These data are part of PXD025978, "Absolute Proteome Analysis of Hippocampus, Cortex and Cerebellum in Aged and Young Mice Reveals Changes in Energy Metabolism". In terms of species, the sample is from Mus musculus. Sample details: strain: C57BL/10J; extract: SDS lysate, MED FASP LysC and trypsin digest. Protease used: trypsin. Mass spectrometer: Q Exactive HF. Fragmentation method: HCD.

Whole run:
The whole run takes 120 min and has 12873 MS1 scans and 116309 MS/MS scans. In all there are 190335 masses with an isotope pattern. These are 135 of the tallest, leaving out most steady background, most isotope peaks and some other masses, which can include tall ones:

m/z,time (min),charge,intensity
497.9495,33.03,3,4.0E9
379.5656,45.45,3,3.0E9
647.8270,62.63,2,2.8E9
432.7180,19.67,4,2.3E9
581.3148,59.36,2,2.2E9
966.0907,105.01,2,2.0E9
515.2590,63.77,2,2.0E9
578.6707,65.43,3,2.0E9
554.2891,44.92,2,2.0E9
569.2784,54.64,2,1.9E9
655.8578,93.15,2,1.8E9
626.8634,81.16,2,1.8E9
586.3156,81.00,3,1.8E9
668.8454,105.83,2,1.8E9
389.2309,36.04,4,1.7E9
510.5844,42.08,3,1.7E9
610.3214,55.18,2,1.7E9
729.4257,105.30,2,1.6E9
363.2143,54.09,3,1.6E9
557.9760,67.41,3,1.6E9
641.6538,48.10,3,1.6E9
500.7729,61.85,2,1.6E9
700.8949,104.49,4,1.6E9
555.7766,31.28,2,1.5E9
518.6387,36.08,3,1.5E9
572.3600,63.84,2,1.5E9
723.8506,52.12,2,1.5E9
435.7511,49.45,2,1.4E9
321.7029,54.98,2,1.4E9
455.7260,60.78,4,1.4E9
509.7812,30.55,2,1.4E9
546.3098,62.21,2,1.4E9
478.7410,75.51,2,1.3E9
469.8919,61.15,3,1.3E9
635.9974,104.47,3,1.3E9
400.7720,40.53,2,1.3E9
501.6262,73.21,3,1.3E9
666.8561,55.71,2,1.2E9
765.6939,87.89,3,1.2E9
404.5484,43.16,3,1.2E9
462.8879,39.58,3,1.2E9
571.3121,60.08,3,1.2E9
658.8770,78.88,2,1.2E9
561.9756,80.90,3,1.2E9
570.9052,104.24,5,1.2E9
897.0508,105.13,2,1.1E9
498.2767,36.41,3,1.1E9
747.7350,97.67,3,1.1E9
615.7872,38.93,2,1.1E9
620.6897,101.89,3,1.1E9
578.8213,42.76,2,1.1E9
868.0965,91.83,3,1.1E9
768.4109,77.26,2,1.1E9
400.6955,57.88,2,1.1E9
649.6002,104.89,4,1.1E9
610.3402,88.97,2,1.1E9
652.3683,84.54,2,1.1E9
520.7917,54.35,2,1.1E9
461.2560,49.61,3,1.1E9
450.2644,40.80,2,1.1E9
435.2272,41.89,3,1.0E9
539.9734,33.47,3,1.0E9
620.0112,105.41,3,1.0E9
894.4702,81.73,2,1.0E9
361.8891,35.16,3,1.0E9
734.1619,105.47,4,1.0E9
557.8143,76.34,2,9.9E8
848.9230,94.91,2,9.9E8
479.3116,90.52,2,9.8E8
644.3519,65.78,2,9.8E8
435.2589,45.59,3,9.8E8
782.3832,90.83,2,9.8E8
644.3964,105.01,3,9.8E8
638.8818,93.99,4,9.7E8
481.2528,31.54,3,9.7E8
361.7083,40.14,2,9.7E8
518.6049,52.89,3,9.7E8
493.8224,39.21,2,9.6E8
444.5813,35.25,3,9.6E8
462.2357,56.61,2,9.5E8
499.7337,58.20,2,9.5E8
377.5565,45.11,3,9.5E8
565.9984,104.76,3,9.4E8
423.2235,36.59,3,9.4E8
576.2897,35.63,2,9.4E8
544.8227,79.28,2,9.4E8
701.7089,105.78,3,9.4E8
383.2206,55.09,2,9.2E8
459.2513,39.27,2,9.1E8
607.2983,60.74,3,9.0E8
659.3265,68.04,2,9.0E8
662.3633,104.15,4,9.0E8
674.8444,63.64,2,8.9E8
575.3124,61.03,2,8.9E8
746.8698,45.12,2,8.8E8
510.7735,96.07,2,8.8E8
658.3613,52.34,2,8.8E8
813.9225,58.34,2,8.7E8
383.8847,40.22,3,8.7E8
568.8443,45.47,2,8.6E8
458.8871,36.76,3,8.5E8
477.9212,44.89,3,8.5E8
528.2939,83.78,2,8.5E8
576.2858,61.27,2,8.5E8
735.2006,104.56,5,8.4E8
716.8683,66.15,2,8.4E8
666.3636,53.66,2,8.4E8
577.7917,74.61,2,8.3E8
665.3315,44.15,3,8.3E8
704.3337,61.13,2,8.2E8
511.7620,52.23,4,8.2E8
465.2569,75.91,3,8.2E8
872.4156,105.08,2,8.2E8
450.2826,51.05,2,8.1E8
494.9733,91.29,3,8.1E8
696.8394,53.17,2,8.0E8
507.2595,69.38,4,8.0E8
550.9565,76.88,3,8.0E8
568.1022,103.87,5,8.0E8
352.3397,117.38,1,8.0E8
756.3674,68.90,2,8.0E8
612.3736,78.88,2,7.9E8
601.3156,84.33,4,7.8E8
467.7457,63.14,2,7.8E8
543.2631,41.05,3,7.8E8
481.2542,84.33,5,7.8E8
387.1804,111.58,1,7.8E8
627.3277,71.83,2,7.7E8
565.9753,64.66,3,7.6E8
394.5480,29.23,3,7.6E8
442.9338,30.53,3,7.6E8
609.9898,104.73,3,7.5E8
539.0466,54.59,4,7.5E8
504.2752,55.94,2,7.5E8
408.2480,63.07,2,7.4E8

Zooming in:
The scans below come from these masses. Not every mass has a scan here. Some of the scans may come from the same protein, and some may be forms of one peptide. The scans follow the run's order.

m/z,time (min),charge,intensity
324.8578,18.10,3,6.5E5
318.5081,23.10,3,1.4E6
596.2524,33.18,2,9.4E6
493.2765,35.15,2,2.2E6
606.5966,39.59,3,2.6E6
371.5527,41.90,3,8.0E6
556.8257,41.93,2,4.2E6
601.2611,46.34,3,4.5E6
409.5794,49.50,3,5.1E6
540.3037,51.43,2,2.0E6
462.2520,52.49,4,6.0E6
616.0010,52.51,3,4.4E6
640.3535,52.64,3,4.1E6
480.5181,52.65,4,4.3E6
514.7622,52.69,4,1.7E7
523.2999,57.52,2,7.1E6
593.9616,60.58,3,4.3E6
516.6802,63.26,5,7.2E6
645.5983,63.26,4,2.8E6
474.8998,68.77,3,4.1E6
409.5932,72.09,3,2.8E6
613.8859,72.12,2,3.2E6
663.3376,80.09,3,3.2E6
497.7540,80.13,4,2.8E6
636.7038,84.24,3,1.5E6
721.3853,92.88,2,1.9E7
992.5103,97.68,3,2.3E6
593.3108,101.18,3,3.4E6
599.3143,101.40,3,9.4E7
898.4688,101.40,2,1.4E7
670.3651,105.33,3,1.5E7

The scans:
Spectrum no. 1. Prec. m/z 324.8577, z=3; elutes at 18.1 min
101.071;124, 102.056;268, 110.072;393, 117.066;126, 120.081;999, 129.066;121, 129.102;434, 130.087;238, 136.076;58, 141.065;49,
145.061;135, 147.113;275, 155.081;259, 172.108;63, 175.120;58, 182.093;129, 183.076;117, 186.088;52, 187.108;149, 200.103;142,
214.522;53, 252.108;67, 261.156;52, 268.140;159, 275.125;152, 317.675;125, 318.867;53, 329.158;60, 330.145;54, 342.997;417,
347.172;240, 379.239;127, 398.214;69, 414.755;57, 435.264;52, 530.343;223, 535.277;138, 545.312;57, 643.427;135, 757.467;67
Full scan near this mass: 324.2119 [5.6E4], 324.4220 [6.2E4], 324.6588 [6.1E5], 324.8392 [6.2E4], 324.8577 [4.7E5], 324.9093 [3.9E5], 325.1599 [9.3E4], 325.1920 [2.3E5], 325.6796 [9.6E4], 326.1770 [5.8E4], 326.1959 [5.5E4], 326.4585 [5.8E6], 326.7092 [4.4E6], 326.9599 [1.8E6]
Labelled peaks: 117.066 [a2], 129.102 [y1-H2O], 130.087 [y1-NH3], 145.061 [b2], 147.113 [y1], 330.145 [b4], 379.239 [y6(2+)], 414.755 [y7(2+)], 530.343 [y4], 643.427 [y5], 757.467 [y6]
Top candidate: SGANINRIK
Match confidence: 0.99

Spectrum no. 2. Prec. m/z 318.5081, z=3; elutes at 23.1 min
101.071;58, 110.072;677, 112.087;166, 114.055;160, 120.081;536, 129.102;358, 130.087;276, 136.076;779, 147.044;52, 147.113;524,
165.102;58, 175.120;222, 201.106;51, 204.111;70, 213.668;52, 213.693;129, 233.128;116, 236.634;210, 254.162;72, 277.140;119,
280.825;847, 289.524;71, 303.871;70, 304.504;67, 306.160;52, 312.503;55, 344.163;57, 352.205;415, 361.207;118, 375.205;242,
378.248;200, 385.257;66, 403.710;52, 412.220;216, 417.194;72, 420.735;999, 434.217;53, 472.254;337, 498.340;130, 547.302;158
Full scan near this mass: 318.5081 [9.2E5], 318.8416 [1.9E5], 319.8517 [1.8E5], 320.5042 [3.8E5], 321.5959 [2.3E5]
Labelled peaks: 101.071 [imm(Q)], 110.072 [imm(H)], 112.087 [imm(R-NH3)], 114.055 [b1], 175.120 [y1], 204.111 [b3(2+)], 280.825 [y6(3+)], 306.160 [y2], 312.503 [p-H2O(3+)], 352.205 [y5(2+)], 412.220 [y6-NH3(2+)], 417.194 [y3-NH3], 420.735 [y6(2+)], 434.217 [y3], 547.302 [y4]
Top candidate: [+42.0106]-AHRLQMR
Match confidence: 0.99

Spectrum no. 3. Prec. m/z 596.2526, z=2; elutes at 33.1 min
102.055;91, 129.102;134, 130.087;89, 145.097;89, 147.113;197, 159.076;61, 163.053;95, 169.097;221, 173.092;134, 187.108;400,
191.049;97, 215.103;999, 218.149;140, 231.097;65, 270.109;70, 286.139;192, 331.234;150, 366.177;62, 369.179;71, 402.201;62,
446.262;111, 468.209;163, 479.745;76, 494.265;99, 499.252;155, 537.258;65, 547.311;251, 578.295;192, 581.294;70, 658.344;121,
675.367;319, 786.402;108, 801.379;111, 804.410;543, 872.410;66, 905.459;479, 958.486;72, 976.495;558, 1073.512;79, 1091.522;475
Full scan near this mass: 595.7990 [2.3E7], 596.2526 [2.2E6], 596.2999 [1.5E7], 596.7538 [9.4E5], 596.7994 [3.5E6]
Labelled peaks: 102.055 [imm(E)], 129.102 [y1-H2O], 130.087 [y1-NH3], 147.113 [y1], 163.053 [a2], 191.049 [b2], 494.265 [y4], 581.294 [y5], 801.379 [y7], 872.410 [y8]
Top candidate: SCEAGYSPSYK
Match confidence: 0.90
Looks chimeric with: VDATEQTDLAK [z=2] - 215.103 [b2], 218.149 [y2], 286.139 [b3], 331.234 [y3], 446.262 [y4], 547.311 [y5], 675.367 [y6], 804.410 [y7], 905.459 [y8], 976.495 [y9], 1091.522 [y10]

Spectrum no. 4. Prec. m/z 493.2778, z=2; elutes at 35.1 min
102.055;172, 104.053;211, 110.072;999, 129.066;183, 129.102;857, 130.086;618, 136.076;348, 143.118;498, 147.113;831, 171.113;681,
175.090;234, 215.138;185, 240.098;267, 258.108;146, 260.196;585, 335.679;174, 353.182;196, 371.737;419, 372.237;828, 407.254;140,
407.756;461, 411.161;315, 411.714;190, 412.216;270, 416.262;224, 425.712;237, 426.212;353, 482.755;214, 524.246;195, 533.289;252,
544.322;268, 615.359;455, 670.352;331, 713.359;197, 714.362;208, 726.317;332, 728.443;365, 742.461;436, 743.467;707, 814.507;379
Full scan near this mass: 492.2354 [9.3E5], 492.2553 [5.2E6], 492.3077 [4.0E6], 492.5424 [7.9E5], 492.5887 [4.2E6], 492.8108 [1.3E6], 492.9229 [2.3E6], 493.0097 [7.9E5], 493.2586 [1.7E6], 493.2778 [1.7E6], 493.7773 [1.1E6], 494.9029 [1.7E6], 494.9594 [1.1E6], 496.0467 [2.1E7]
Labelled peaks: 102.055 [a1], 240.098 [b2-H2O], 258.108 [b2], 353.182 [b3-H2O], 416.262 [y4], 544.322 [y5], 615.359 [y6], 728.443 [y7]
Top candidate: EQLAQAVAR
Match confidence: 0.90

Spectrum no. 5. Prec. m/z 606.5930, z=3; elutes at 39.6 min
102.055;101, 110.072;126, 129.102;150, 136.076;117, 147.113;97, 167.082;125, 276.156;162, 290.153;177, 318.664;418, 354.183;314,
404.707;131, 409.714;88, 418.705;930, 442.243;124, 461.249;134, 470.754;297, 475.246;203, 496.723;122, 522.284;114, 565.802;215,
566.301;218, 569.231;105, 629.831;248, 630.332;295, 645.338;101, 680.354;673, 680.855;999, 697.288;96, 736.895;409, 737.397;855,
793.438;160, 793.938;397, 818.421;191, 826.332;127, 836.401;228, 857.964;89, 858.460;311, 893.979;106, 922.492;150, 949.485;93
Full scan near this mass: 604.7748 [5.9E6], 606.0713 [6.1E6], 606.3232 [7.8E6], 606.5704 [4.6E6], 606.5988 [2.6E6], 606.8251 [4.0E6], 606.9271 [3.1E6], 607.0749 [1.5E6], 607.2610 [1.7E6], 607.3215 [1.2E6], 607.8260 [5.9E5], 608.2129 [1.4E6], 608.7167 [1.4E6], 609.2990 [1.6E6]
Labelled peaks: 102.055 [imm(E)], 110.072 [imm(H)], 129.102 [y1-H2O], 147.113 [y1], 496.723 [y9(2+)], 569.231 [b5], 645.338 [y6], 697.288 [b6], 826.332 [b7]
Top candidate: HSQTDQEPM[+15.9949]CPVGMNK
Match confidence: 0.85
Not ruled out: other (confidence 0.15)

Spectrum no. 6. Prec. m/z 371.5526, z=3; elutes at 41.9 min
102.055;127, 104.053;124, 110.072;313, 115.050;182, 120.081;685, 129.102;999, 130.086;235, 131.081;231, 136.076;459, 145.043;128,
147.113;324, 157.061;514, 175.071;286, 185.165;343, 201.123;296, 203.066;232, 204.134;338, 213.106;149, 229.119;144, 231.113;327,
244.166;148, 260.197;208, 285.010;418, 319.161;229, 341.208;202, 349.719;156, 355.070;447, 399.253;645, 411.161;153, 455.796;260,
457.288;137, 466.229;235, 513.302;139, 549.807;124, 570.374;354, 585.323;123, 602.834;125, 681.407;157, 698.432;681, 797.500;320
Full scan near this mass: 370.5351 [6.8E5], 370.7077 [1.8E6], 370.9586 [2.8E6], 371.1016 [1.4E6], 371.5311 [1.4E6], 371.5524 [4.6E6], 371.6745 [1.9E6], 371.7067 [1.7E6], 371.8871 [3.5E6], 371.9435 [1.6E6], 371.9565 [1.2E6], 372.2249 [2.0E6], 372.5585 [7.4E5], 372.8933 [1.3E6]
Labelled peaks: 129.102 [y1-H2O], 130.086 [y1-NH3], 147.113 [y1], 175.071 [a2], 203.066 [b2], 244.166 [y2], 341.208 [y6-NH3(2+)], 349.719 [y6(2+)], 399.253 [y7(2+)], 455.796 [y8(2+)], 457.288 [y4], 570.374 [y5], 681.407 [y6-NH3], 698.432 [y6], 797.500 [y7]
Top candidate: SDIVQLRGPK
Match confidence: 0.99

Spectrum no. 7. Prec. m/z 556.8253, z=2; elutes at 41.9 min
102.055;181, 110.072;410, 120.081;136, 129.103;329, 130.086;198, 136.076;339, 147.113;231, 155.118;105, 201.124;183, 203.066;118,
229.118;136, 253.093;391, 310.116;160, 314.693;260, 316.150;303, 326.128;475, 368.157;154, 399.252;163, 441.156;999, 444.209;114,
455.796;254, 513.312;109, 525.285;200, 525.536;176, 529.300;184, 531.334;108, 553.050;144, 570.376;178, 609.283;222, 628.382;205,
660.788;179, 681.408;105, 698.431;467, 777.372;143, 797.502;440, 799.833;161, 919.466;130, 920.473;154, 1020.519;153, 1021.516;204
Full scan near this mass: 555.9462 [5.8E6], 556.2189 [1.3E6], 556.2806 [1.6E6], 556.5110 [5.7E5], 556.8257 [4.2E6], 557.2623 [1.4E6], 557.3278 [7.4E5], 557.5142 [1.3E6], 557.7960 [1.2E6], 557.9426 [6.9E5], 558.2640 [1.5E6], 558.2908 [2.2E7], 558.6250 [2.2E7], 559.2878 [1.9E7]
The same neutral mass as scan 6, in a different charge state and at about the same time. The peaks in common include scan 6's b2, y1, y5, y6, y7, y7(2+) and y8(2+).
Labelled peaks: 129.103 [y1-H2O], 130.086 [y1-NH3], 147.113 [y1], 203.066 [b2], 316.150 [b3], 399.252 [y7(2+)], 455.796 [y8(2+)], 513.312 [y9(2+)], 570.376 [y5], 681.408 [y6-NH3], 698.431 [y6], 797.502 [y7]
Top candidate: SDIVQLRGPK
Match confidence: 0.99

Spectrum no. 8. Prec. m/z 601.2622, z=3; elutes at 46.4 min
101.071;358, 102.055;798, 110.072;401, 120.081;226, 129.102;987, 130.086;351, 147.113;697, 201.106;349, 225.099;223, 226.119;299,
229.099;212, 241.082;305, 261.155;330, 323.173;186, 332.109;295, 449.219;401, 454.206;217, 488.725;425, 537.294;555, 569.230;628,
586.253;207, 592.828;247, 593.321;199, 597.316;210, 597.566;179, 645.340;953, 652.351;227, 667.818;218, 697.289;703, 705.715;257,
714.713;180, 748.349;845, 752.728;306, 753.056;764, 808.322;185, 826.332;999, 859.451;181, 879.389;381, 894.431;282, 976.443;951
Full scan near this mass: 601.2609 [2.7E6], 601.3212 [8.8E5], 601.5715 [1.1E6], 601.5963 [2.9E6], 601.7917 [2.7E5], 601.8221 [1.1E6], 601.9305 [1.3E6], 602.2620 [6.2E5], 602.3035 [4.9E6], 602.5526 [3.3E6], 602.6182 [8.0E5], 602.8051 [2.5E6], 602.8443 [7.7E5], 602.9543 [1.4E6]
Relative to scan 5, the neutral mass is about 15.99 Da lighter. The peaks in common include scan 5's b5, b6, b7, y1 and y6. Shifted by that mass, divided by the ion's charge: that scan's y9(2+) to 488.725.
Labelled peaks: 101.071 [imm(Q)], 102.055 [imm(E)], 110.072 [imm(H)], 129.102 [y1-H2O], 130.086 [y1-NH3], 147.113 [y1], 201.106 [internal-PM-CO], 225.099 [b2], 229.099 [internal-PM], 261.155 [y2], 323.173 [y6(2+)], 332.109 [internal-PMC], 449.219 [y4], 454.206 [b4], 488.725 [y9(2+)], 569.230 [b5], 645.340 [y6], 697.289 [b6], 748.349 [y7], 808.322 [b7-H2O], 826.332 [b7], 879.389 [y8], 976.443 [y9]
Top candidate: HSQTDQEPMCPVGMNK
Match confidence: 0.99

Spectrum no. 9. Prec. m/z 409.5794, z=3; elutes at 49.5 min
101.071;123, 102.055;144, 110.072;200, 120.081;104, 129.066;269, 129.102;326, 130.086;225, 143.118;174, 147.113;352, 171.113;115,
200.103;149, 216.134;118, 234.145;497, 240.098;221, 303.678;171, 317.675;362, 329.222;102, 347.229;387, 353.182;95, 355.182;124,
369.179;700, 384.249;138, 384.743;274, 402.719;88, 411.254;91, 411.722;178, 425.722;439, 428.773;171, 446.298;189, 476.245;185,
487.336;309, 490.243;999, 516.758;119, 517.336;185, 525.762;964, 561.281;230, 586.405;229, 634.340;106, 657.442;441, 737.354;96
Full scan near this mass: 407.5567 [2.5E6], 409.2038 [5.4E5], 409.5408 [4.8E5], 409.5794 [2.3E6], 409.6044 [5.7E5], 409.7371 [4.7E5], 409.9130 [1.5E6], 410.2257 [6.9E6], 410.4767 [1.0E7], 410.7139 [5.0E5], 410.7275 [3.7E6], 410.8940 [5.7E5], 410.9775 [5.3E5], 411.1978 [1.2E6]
Labelled peaks: 101.071 [imm(Q)], 102.055 [a1], 129.102 [y1-H2O], 130.086 [y1-NH3], 147.113 [y1], 240.098 [b2-H2O], 329.222 [y6(2+)], 353.182 [b3-H2O], 384.743 [y7-NH3(2+)], 428.773 [y8(2+)], 487.336 [y4], 586.405 [y5], 657.442 [y6]
Top candidate: EQLAQAVARIK
Match confidence: 0.99

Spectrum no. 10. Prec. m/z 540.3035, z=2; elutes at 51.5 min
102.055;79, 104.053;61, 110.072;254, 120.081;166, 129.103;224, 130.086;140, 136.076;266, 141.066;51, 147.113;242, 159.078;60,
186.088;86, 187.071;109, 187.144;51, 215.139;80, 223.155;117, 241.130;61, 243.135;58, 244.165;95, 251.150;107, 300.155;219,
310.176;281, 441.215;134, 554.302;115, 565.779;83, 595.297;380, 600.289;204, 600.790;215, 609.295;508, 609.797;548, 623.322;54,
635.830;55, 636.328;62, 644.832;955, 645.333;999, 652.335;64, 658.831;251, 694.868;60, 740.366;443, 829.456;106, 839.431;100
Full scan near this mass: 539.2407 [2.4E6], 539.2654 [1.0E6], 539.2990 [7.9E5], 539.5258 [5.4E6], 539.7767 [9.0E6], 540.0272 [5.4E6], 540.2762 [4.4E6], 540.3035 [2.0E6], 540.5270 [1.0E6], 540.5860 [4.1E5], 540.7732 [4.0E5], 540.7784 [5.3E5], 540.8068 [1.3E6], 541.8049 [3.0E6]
Labelled peaks: 110.072 [imm(H)], 129.103 [y1-H2O], 130.086 [y1-NH3], 147.113 [y1], 223.155 [a2], 244.165 [y2], 251.150 [b2], 829.456 [y7]
Top candidate: HLAWINTPK
Match confidence: 0.45
Not ruled out: other (confidence 0.55)

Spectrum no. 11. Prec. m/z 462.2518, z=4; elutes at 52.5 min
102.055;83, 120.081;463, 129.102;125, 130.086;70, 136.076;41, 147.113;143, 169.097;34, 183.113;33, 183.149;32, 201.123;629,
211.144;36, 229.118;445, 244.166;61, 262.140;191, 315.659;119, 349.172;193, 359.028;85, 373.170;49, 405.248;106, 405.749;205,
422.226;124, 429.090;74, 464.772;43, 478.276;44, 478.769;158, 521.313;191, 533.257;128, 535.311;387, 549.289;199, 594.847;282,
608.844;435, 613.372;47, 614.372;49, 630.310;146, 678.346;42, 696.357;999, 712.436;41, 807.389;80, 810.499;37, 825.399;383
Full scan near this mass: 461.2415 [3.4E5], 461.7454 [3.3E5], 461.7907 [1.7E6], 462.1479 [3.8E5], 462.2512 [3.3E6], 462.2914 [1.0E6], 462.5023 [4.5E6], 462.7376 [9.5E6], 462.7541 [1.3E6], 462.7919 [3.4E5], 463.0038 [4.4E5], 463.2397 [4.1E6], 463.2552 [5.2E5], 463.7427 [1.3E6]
Labelled peaks: 102.055 [imm(E)], 120.081 [b2-NH3(2+)], 129.102 [y1-H2O], 130.086 [y1-NH3], 147.113 [y1], 262.140 [y2], 315.659 [y6(2+)], 373.170 [y3-H2O], 422.226 [b8(2+)], 478.769 [b9(2+)], 533.257 [y5], 535.311 [b10(2+)], 608.844 [b11(2+)], 630.310 [y6]
Top candidate: VRDSTGARIIFPAAEDK
Match confidence: 0.90

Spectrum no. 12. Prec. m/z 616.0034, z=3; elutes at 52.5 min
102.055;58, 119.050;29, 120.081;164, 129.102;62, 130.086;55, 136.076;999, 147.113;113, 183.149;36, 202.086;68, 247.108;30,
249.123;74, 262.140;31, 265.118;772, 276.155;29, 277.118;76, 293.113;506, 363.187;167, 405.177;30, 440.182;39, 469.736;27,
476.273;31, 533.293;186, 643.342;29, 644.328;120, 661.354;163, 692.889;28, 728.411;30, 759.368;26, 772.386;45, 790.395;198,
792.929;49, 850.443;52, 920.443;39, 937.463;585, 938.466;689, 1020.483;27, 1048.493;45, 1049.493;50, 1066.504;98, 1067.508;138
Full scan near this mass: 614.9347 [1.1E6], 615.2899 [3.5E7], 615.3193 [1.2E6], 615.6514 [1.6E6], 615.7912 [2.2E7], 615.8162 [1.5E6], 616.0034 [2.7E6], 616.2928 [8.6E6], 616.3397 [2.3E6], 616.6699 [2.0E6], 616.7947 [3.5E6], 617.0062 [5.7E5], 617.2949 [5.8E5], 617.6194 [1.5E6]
Labelled peaks: 102.055 [imm(E)], 120.081 [b2-NH3(2+)], 129.102 [y1-H2O], 130.086 [y1-NH3], 147.113 [y1], 262.140 [y2], 692.889 [b13(2+)], 728.411 [b14(2+)], 759.368 [y7-H2O], 792.929 [b15(2+)], 850.443 [b16(2+)]
Top candidate: VRDSTGARIIFPAAEDK
Match confidence: 0.90

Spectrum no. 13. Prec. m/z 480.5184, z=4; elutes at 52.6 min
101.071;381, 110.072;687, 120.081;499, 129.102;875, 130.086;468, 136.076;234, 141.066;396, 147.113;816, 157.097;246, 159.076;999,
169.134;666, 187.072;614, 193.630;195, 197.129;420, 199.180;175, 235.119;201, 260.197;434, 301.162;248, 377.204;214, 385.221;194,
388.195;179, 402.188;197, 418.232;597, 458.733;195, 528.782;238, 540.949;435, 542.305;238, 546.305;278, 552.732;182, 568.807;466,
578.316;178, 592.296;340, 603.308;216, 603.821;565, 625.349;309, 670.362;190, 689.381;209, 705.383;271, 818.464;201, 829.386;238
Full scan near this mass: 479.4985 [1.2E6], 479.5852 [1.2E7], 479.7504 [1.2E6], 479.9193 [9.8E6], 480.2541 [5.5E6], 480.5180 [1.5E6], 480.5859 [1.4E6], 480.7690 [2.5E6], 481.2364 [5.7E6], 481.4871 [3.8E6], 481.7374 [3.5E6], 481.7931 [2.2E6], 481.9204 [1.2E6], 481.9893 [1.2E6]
Labelled peaks: 101.071 [imm(Q)], 129.102 [y1-H2O], 130.086 [y1-NH3], 136.076 [imm(Y)], 147.113 [y1], 260.197 [y2], 301.162 [b3], 542.305 [b5], 568.807 [y9(2+)], 578.316 [b10(2+)], 625.349 [y10(2+)], 670.362 [b6], 689.381 [y11(2+)]
Top candidate: GSRIQQITRDYNVQIK
Match confidence: 0.90

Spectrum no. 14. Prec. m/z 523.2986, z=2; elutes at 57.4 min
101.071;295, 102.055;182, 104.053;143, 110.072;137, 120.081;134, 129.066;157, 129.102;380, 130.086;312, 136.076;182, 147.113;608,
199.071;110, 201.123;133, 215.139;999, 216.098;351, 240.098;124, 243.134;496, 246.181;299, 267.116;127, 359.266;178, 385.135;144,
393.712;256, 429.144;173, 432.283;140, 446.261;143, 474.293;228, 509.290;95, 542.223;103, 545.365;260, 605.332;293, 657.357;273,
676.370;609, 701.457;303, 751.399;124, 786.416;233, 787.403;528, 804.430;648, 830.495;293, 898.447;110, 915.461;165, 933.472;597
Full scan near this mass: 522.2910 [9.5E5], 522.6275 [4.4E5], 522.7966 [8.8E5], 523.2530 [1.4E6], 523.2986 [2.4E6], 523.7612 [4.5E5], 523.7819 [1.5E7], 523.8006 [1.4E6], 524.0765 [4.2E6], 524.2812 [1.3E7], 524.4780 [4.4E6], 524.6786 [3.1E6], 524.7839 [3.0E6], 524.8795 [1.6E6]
Labelled peaks: 102.055 [imm(E)], 129.102 [y1-H2O], 130.086 [y1-NH3], 147.113 [y1], 199.071 [b2-NH3], 216.098 [b2], 246.181 [y2], 385.135 [b4-NH3], 432.283 [y4], 545.365 [y5], 701.457 [y7], 830.495 [y8]
Top candidate: TNEGVLSVVK
Match confidence: 0.99

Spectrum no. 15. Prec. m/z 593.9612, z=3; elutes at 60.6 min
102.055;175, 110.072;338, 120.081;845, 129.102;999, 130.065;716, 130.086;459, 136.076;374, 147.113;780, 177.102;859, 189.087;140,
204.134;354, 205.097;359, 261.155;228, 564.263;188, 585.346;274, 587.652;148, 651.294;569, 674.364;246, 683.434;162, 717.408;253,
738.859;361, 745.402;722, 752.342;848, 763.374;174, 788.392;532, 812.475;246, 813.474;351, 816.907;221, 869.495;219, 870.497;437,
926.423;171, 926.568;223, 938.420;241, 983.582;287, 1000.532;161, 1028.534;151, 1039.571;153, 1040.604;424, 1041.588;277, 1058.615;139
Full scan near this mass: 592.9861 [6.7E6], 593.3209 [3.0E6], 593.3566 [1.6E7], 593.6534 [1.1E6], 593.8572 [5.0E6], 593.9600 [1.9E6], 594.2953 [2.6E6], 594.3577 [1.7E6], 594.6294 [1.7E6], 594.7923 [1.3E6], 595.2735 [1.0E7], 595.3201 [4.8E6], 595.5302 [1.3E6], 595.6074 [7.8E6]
Labelled peaks: 102.055 [imm(E)], 120.081 [imm(F)], 129.102 [y1-H2O], 130.086 [y1-NH3], 147.113 [y1], 177.102 [a2], 189.087 [internal-TS], 205.097 [b2], 564.263 [y5], 651.294 [y6], 674.364 [b6], 717.408 [a7], 738.859 [y13(2+)], 745.402 [b7], 752.342 [y7], 788.392 [y14(2+)], 938.420 [y8], 1000.532 [a9], 1028.534 [b9]
Top candidate: GFVVRDAPWTSNSSEK
Match confidence: 0.99

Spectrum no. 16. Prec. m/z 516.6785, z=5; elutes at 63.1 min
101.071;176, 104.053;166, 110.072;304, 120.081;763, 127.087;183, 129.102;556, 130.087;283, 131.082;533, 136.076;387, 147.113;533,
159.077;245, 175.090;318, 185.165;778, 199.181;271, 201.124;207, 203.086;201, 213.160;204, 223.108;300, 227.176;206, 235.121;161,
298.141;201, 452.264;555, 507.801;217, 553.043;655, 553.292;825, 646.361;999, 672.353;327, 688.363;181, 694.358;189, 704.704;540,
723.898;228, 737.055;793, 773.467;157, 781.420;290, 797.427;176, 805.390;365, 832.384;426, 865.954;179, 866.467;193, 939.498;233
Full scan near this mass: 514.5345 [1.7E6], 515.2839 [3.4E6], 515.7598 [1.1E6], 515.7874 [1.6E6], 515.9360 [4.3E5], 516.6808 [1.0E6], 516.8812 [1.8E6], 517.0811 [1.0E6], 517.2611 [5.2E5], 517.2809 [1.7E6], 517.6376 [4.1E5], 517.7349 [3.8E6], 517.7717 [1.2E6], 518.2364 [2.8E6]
Labelled peaks: 101.071 [imm(Q)], 110.072 [imm(H)], 120.081 [imm(F)], 129.102 [y1-H2O], 130.087 [y1-NH3], 147.113 [y1], 185.165 [a2], 213.160 [b2], 672.353 [y16(3+)], 704.704 [y17(3+)], 723.898 [y12(2+)], 737.055 [y18(3+)], 797.427 [y13(2+)], 865.954 [y14(2+)], 939.498 [y15(2+)]
Top candidate: VLSAPPHFHFGQTNRTPEFLRK
Match confidence: 0.90

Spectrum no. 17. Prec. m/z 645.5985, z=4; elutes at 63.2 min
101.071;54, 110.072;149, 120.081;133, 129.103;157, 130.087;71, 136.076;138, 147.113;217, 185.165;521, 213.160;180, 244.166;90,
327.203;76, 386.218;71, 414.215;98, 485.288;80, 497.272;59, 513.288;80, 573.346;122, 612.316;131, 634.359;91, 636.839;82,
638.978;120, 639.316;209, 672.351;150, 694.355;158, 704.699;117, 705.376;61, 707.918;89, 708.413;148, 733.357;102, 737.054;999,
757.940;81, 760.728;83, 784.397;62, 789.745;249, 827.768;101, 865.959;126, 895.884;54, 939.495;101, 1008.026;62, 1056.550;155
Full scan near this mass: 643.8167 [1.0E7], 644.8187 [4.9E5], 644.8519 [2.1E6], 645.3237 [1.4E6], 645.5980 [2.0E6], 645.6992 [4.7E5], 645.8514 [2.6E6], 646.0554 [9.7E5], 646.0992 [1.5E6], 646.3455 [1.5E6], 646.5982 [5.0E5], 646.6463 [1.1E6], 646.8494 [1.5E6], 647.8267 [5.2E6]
Same neutral mass as scan 16, at another charge and at about the same time. Shared peaks include that scan's b2, y1, y14(2+), y15(2+), y16(3+), y17(3+) and y18(3+).
Labelled peaks: 101.071 [imm(Q)], 110.072 [imm(H)], 120.081 [imm(F)], 129.103 [y1-H2O], 130.087 [y1-NH3], 147.113 [y1], 185.165 [a2], 213.160 [b2], 672.351 [y16(3+)], 704.699 [y17(3+)], 737.054 [y18(3+)], 760.728 [y19(3+)], 789.745 [y20(3+)], 865.959 [y14(2+)], 939.495 [y15(2+)], 1008.026 [y16(2+)], 1056.550 [y17(2+)]
Top candidate: VLSAPPHFHFGQTNRTPEFLRK
Match confidence: 0.90

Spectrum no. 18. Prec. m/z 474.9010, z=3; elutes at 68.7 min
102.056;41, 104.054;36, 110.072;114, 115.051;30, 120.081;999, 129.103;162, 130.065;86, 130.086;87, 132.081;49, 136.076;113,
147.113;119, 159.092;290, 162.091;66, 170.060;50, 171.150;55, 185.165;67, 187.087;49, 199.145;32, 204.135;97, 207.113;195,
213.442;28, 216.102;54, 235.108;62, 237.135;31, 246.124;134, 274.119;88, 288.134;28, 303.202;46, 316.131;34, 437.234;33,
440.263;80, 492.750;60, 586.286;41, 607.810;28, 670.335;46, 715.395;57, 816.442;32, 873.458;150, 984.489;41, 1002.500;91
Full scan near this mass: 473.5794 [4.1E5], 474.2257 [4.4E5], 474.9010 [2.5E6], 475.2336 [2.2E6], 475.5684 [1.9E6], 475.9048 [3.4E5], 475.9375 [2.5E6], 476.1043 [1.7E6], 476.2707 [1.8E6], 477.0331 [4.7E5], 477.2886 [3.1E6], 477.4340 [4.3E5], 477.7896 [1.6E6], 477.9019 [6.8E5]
Labelled peaks: 102.056 [imm(E)], 110.072 [imm(H)], 120.081 [imm(F)], 129.103 [y1-H2O], 130.086 [y1-NH3], 147.113 [y1], 159.092 [imm(W)], 204.135 [y2], 207.113 [a2], 235.108 [b2], 237.135 [internal-HV], 246.124 [internal-SW-CO], 274.119 [internal-SW], 288.134 [internal-WE-CO], 303.202 [y3], 316.131 [internal-WE], 437.234 [y8(2+)], 440.263 [y4], 492.750 [y9-H2O(2+)], 586.286 [y10-NH3(2+)], 715.395 [y6], 816.442 [y7], 873.458 [y8], 984.489 [y9-H2O], 1002.500 [y9]
Top candidate: FSWEGTFQHVGK
Match confidence: 0.99

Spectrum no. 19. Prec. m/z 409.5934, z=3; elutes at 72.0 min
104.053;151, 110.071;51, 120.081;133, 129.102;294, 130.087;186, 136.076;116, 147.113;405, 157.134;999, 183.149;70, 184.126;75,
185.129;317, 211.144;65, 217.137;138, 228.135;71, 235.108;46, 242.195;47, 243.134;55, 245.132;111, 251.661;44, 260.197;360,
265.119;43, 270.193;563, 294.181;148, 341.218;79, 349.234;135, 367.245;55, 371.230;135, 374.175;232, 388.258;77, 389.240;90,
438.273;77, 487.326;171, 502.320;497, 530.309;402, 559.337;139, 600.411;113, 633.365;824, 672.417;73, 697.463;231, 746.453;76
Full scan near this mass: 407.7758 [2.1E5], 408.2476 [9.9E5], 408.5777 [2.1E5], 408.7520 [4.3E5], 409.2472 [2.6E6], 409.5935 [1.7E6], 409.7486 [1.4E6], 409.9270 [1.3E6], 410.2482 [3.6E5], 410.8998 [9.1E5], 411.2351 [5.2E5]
Labelled peaks: 129.102 [y1-H2O], 130.087 [y1-NH3], 136.076 [imm(Y)], 147.113 [y1], 184.126 [b3(2+)], 242.195 [a2], 260.197 [y2], 270.193 [b2], 341.218 [internal-LVQ], 349.234 [y6(2+)], 367.245 [b3], 371.230 [y3-NH3], 388.258 [y3], 438.273 [internal-PLVQ], 487.326 [y4], 530.309 [b4], 600.411 [y5], 697.463 [y6]
Top candidate: RLPYPLVQIK
Match confidence: 0.99

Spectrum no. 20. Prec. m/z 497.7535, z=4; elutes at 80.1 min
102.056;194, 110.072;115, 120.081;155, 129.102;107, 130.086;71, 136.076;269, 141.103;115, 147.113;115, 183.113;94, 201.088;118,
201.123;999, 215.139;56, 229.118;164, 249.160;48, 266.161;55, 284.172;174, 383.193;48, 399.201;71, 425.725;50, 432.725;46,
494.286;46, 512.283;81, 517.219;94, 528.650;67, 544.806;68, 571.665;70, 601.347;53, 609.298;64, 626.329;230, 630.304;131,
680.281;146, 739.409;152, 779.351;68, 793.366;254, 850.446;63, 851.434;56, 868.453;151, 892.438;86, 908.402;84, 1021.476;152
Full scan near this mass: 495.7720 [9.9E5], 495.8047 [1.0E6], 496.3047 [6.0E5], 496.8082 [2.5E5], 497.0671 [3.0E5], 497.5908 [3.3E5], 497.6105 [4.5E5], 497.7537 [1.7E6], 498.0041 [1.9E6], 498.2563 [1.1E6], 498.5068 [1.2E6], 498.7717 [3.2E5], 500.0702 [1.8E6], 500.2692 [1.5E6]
Labelled peaks: 102.056 [imm(E)], 110.072 [imm(H)], 129.102 [y1-H2O], 130.086 [y1-NH3], 136.076 [imm(Y)], 147.113 [y1], 201.123 [a2], 229.118 [b2], 266.161 [y2-H2O], 284.172 [y2], 399.201 [y3], 425.725 [y7-H2O(2+)], 512.283 [y4], 517.219 [internal-NRMD], 609.298 [y5-NH3], 626.329 [y5], 739.409 [y6], 850.446 [y7-H2O], 851.434 [y7-NH3], 868.453 [y7], 1021.476 [b8]
Top candidate: DLINRMDYVEINIDHK
Match confidence: 0.99

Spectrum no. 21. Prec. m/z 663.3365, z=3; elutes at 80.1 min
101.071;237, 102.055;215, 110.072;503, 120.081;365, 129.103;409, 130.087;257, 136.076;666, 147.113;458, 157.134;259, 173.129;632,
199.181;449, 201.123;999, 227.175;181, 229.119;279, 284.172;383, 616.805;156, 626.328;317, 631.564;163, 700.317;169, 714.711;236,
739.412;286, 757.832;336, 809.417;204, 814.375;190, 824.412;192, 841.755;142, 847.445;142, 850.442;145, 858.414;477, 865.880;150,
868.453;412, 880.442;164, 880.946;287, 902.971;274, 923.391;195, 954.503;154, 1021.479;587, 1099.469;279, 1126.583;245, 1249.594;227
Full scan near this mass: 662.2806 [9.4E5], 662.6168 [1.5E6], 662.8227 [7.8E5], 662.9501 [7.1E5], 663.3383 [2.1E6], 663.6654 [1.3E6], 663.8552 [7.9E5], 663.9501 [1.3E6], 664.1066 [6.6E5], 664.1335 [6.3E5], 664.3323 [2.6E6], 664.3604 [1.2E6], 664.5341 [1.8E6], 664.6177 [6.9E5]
Same neutral mass as scan 20, in a different charge state and at about the same time. The peaks in common include that scan's b2, b8, y1, y2, y5, y6 and y7.
Labelled peaks: 102.055 [imm(E)], 110.072 [imm(H)], 129.103 [y1-H2O], 130.087 [y1-NH3], 136.076 [imm(Y)], 147.113 [y1], 199.181 [internal-LI-CO], 201.123 [a2], 227.175 [internal-LI], 229.119 [b2], 284.172 [y2], 626.328 [y5], 739.412 [y6], 850.442 [y7-H2O], 858.414 [b7], 868.453 [y7], 880.442 [y14(2+)], 880.946 [y14(2+) 13C], 1021.479 [b8], 1249.594 [b10]
Top candidate: DLINRMDYVEINIDHK
Match confidence: 0.99

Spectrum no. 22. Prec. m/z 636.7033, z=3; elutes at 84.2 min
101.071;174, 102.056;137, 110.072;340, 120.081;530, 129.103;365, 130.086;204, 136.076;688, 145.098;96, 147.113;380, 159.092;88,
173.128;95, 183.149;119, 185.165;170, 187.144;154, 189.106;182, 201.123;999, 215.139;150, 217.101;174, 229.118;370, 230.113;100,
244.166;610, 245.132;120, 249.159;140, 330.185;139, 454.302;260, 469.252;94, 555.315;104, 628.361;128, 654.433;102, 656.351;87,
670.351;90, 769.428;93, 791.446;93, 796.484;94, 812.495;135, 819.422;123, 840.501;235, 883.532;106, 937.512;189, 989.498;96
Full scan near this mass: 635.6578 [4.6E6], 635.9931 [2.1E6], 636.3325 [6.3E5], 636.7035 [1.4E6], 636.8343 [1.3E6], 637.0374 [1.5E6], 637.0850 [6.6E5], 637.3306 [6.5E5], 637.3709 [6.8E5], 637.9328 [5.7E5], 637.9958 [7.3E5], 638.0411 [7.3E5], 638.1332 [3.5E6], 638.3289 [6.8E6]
Labelled peaks: 101.071 [imm(Q)], 129.103 [y1-H2O], 130.086 [y1-NH3], 147.113 [y1], 201.123 [a2], 229.118 [b2], 230.113 [internal-ASA], 244.166 [y2], 454.302 [y4], 555.315 [b5], 812.495 [y8], 840.501 [y16(2+)], 883.532 [y9]
Top candidate: DIVARLQTQASATVPIPK
Match confidence: 0.90

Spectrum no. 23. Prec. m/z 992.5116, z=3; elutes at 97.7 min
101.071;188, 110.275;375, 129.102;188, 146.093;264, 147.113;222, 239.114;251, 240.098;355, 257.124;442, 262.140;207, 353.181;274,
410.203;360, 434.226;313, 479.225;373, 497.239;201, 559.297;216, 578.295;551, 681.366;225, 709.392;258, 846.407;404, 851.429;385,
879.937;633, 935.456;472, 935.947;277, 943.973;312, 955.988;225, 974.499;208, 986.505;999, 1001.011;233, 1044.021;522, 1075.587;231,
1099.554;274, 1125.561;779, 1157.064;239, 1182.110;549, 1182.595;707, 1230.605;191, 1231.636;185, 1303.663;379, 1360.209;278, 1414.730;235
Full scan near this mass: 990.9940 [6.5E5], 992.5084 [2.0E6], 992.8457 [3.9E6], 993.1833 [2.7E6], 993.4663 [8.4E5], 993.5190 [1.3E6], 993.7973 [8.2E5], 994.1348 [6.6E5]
Labelled peaks: 101.071 [a1], 129.102 [y1-H2O], 147.113 [y1], 239.114 [b2-H2O], 240.098 [b2-NH3], 257.124 [b2], 262.140 [y2], 353.181 [b3-NH3], 410.203 [b4-NH3], 497.239 [b5-NH3], 709.392 [b7-NH3], 851.429 [y15(2+)], 879.937 [y16(2+)], 935.456 [y17-NH3(2+)], 943.973 [y17(2+)], 986.505 [p-H2O(3+)], 1044.021 [y19(2+)], 1075.587 [y9], 1125.561 [y20(2+)], 1182.110 [y21(2+)], 1231.636 [y22(2+)], 1303.663 [y24(2+)], 1360.209 [y25(2+)]
Top candidate: QQLGSVIYSIQGPGVDEEPRNVFSIDK
Match confidence: 0.90

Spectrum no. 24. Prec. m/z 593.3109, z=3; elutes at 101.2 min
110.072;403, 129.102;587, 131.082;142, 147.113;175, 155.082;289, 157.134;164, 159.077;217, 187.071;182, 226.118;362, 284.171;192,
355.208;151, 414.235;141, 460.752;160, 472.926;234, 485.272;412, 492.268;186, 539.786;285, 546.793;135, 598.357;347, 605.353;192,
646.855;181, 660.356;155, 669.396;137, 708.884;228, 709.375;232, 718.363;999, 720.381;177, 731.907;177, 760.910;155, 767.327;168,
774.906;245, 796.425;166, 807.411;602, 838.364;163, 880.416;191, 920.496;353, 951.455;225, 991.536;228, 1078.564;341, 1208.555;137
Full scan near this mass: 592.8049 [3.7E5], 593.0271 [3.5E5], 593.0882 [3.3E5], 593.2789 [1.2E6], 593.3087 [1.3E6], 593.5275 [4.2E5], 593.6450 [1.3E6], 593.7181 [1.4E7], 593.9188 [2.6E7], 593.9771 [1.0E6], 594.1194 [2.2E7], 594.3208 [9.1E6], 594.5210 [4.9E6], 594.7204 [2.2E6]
Labelled peaks: -
Top candidate: no reliable match

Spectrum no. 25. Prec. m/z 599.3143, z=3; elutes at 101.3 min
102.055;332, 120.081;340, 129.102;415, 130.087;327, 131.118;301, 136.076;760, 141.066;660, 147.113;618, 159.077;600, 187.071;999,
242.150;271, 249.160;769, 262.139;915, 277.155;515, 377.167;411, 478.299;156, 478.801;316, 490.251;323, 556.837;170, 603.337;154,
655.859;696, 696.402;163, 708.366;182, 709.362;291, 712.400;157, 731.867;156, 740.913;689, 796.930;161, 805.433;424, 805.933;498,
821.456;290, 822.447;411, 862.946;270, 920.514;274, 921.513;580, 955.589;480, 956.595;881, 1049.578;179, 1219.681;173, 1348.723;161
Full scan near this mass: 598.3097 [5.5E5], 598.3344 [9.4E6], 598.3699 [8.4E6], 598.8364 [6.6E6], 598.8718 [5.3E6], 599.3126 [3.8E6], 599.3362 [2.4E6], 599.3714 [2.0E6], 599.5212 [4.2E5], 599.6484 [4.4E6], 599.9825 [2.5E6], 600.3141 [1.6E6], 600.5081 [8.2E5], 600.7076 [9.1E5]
Labelled peaks: 102.055 [imm(E)], 120.081 [imm(F)], 129.102 [y1-H2O], 130.087 [y1-NH3], 147.113 [y1], 159.077 [a2], 187.071 [b2], 262.139 [y2], 377.167 [y3], 490.251 [y4], 603.337 [y5], 655.859 [y11(2+)], 712.400 [y12(2+)], 740.913 [y13(2+)], 805.433 [y14(2+)], 805.933 [y14(2+) 13C], 862.946 [y15(2+)], 920.514 [y8]
Top candidate: ADEGISFRGLFIIDDK
Match confidence: 0.99

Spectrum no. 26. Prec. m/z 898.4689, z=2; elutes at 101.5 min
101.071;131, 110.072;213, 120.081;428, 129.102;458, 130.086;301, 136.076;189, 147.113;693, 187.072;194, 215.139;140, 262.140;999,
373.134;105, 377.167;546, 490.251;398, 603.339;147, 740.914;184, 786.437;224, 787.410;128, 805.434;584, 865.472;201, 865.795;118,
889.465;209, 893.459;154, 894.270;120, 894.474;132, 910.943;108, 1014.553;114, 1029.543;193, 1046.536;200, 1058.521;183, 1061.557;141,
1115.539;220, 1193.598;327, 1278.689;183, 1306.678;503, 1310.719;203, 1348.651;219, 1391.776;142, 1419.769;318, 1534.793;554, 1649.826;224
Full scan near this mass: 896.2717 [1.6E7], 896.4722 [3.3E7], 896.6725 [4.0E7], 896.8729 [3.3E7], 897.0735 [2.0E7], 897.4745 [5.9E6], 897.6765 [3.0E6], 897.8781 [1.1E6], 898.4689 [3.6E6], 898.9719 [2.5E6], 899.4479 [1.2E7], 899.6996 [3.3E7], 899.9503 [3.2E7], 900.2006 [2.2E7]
The same neutral mass as scan 25, in a different charge state and at about the same time. Recurring here: scan 25's b2, y1, y2, y3, y4, y5, y13(2+) and y14(2+).
Labelled peaks: 120.081 [imm(F)], 129.102 [y1-H2O], 130.086 [y1-NH3], 147.113 [y1], 187.072 [b2], 262.140 [y2], 373.134 [b4], 377.167 [y3], 490.251 [y4], 603.339 [y5], 740.914 [y13(2+)], 805.434 [y14(2+)], 889.465 [p-H2O(2+)], 1046.536 [b10], 1193.598 [b11], 1278.689 [a12], 1306.678 [b12], 1310.719 [y11], 1391.776 [a13], 1419.769 [b13], 1534.793 [b14], 1649.826 [b15]
Top candidate: ADEGISFRGLFIIDDK
Match confidence: 0.99

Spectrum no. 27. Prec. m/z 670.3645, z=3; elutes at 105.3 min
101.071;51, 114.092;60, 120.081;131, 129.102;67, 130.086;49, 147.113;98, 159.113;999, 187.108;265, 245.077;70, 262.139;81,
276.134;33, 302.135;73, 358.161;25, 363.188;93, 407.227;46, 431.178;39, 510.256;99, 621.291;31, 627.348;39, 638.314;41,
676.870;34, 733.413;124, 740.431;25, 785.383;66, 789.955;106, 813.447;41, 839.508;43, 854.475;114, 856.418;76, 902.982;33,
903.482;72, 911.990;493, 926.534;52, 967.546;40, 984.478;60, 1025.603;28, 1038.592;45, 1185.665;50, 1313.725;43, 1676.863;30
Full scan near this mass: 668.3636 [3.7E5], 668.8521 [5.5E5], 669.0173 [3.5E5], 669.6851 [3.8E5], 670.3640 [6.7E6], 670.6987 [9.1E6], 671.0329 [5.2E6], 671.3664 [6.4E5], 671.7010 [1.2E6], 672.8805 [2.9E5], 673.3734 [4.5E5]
Labelled peaks: 101.071 [imm(Q)], 120.081 [imm(F)], 129.102 [y1-H2O], 130.086 [y1-NH3], 147.113 [y1], 159.113 [a2], 187.108 [b2], 245.077 [internal-DE], 262.139 [y2], 276.134 [internal-FQ], 302.135 [b3], 358.161 [internal-DEI], 363.188 [y3], 407.227 [b7(2+)], 431.178 [b4], 510.256 [y4], 621.291 [y5-NH3], 638.314 [y5], 676.870 [y11(2+)], 733.413 [y12(2+)], 785.383 [y6], 789.955 [y13(2+)], 813.447 [b7], 854.475 [y14(2+)], 856.418 [y7], 902.982 [y15-H2O(2+)], 903.482 [y15-NH3(2+)], 911.990 [y15(2+)], 926.534 [b8], 984.478 [y8], 1025.603 [b9]
Top candidate: SVDEIIRLVQAFQFTDK
Match confidence: 0.99

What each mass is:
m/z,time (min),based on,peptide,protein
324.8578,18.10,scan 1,SGANINRIK,Hdlbp
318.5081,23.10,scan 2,[+42.0106]-AHRLQMR,Hdhd3
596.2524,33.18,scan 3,SCEAGYSPSYK,Ctsb
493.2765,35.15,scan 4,EQLAQAVAR,Hdlbp
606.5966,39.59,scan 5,HSQTDQEPM[+15.9949]CPVGMNK,Col4a2
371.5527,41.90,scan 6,SDIVQLRGPK,Hdlbp
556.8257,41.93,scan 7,SDIVQLRGPK,Hdlbp
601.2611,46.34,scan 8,HSQTDQEPMCPVGMNK,Col4a2
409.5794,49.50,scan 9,EQLAQAVARIK,Hdlbp
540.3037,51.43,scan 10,HLAWINTPK (only a guess),"Prdx1, if the peptide is right"
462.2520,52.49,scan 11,VRDSTGARIIFPAAEDK,Hdlbp
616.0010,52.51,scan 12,VRDSTGARIIFPAAEDK,Hdlbp
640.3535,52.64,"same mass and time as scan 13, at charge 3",GSRIQQITRDYNVQIK,Hdlbp
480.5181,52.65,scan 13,GSRIQQITRDYNVQIK,Hdlbp
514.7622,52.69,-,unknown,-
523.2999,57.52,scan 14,TNEGVLSVVK,Cdh15
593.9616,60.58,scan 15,GFVVRDAPWTSNSSEK,Hdlbp
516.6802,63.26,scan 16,VLSAPPHFHFGQTNRTPEFLRK,Eef1g
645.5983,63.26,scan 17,VLSAPPHFHFGQTNRTPEFLRK,Eef1g
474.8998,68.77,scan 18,FSWEGTFQHVGK,Eef1g
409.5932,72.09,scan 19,RLPYPLVQIK,Cdh15
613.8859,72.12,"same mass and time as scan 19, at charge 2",RLPYPLVQIK,Cdh15
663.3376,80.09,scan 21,DLINRMDYVEINIDHK,Hdlbp
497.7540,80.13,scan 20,DLINRMDYVEINIDHK,Hdlbp
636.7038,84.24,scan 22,DIVARLQTQASATVPIPK,Hdlbp
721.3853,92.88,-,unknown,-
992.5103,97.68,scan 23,QQLGSVIYSIQGPGVDEEPRNVFSIDK,Cdh15
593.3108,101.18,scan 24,unknown,-
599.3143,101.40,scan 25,ADEGISFRGLFIIDDK,Prdx1
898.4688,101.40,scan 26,ADEGISFRGLFIIDDK,Prdx1
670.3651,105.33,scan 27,SVDEIIRLVQAFQFTDK,Prdx1

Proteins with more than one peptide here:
- Scans 1, 4, 6, 7, 9, 11, 12, 13, 15, 20, 21 and 22: 9 peptides of Vigilin (Hdlbp, Q8VDJ3). These scans cover residues 142-159, 275-285, 430-445, 454-462, 551-560, 753-769, 893-908 and 1225-1240 of its 1268 residues.
- Scans 14, 19 and 23: 3 peptides of Cadherin-15 (Cdh15, P33146). These scans cover residues 59-68, 72-98 and 316-325 of its 784 residues.
- Scans 16, 17 and 18: 2 peptides of Elongation factor 1-gamma (Eef1g, Q9D8N0). These scans cover residues 31-52 and 417-428 of its 437 residues.
- Scans 25, 26 and 27: 2 peptides of Peroxiredoxin-1 (Prdx1, P35700). These scans cover residues 121-136 and 152-168 of its 199 residues. Scan 10 may belong here too.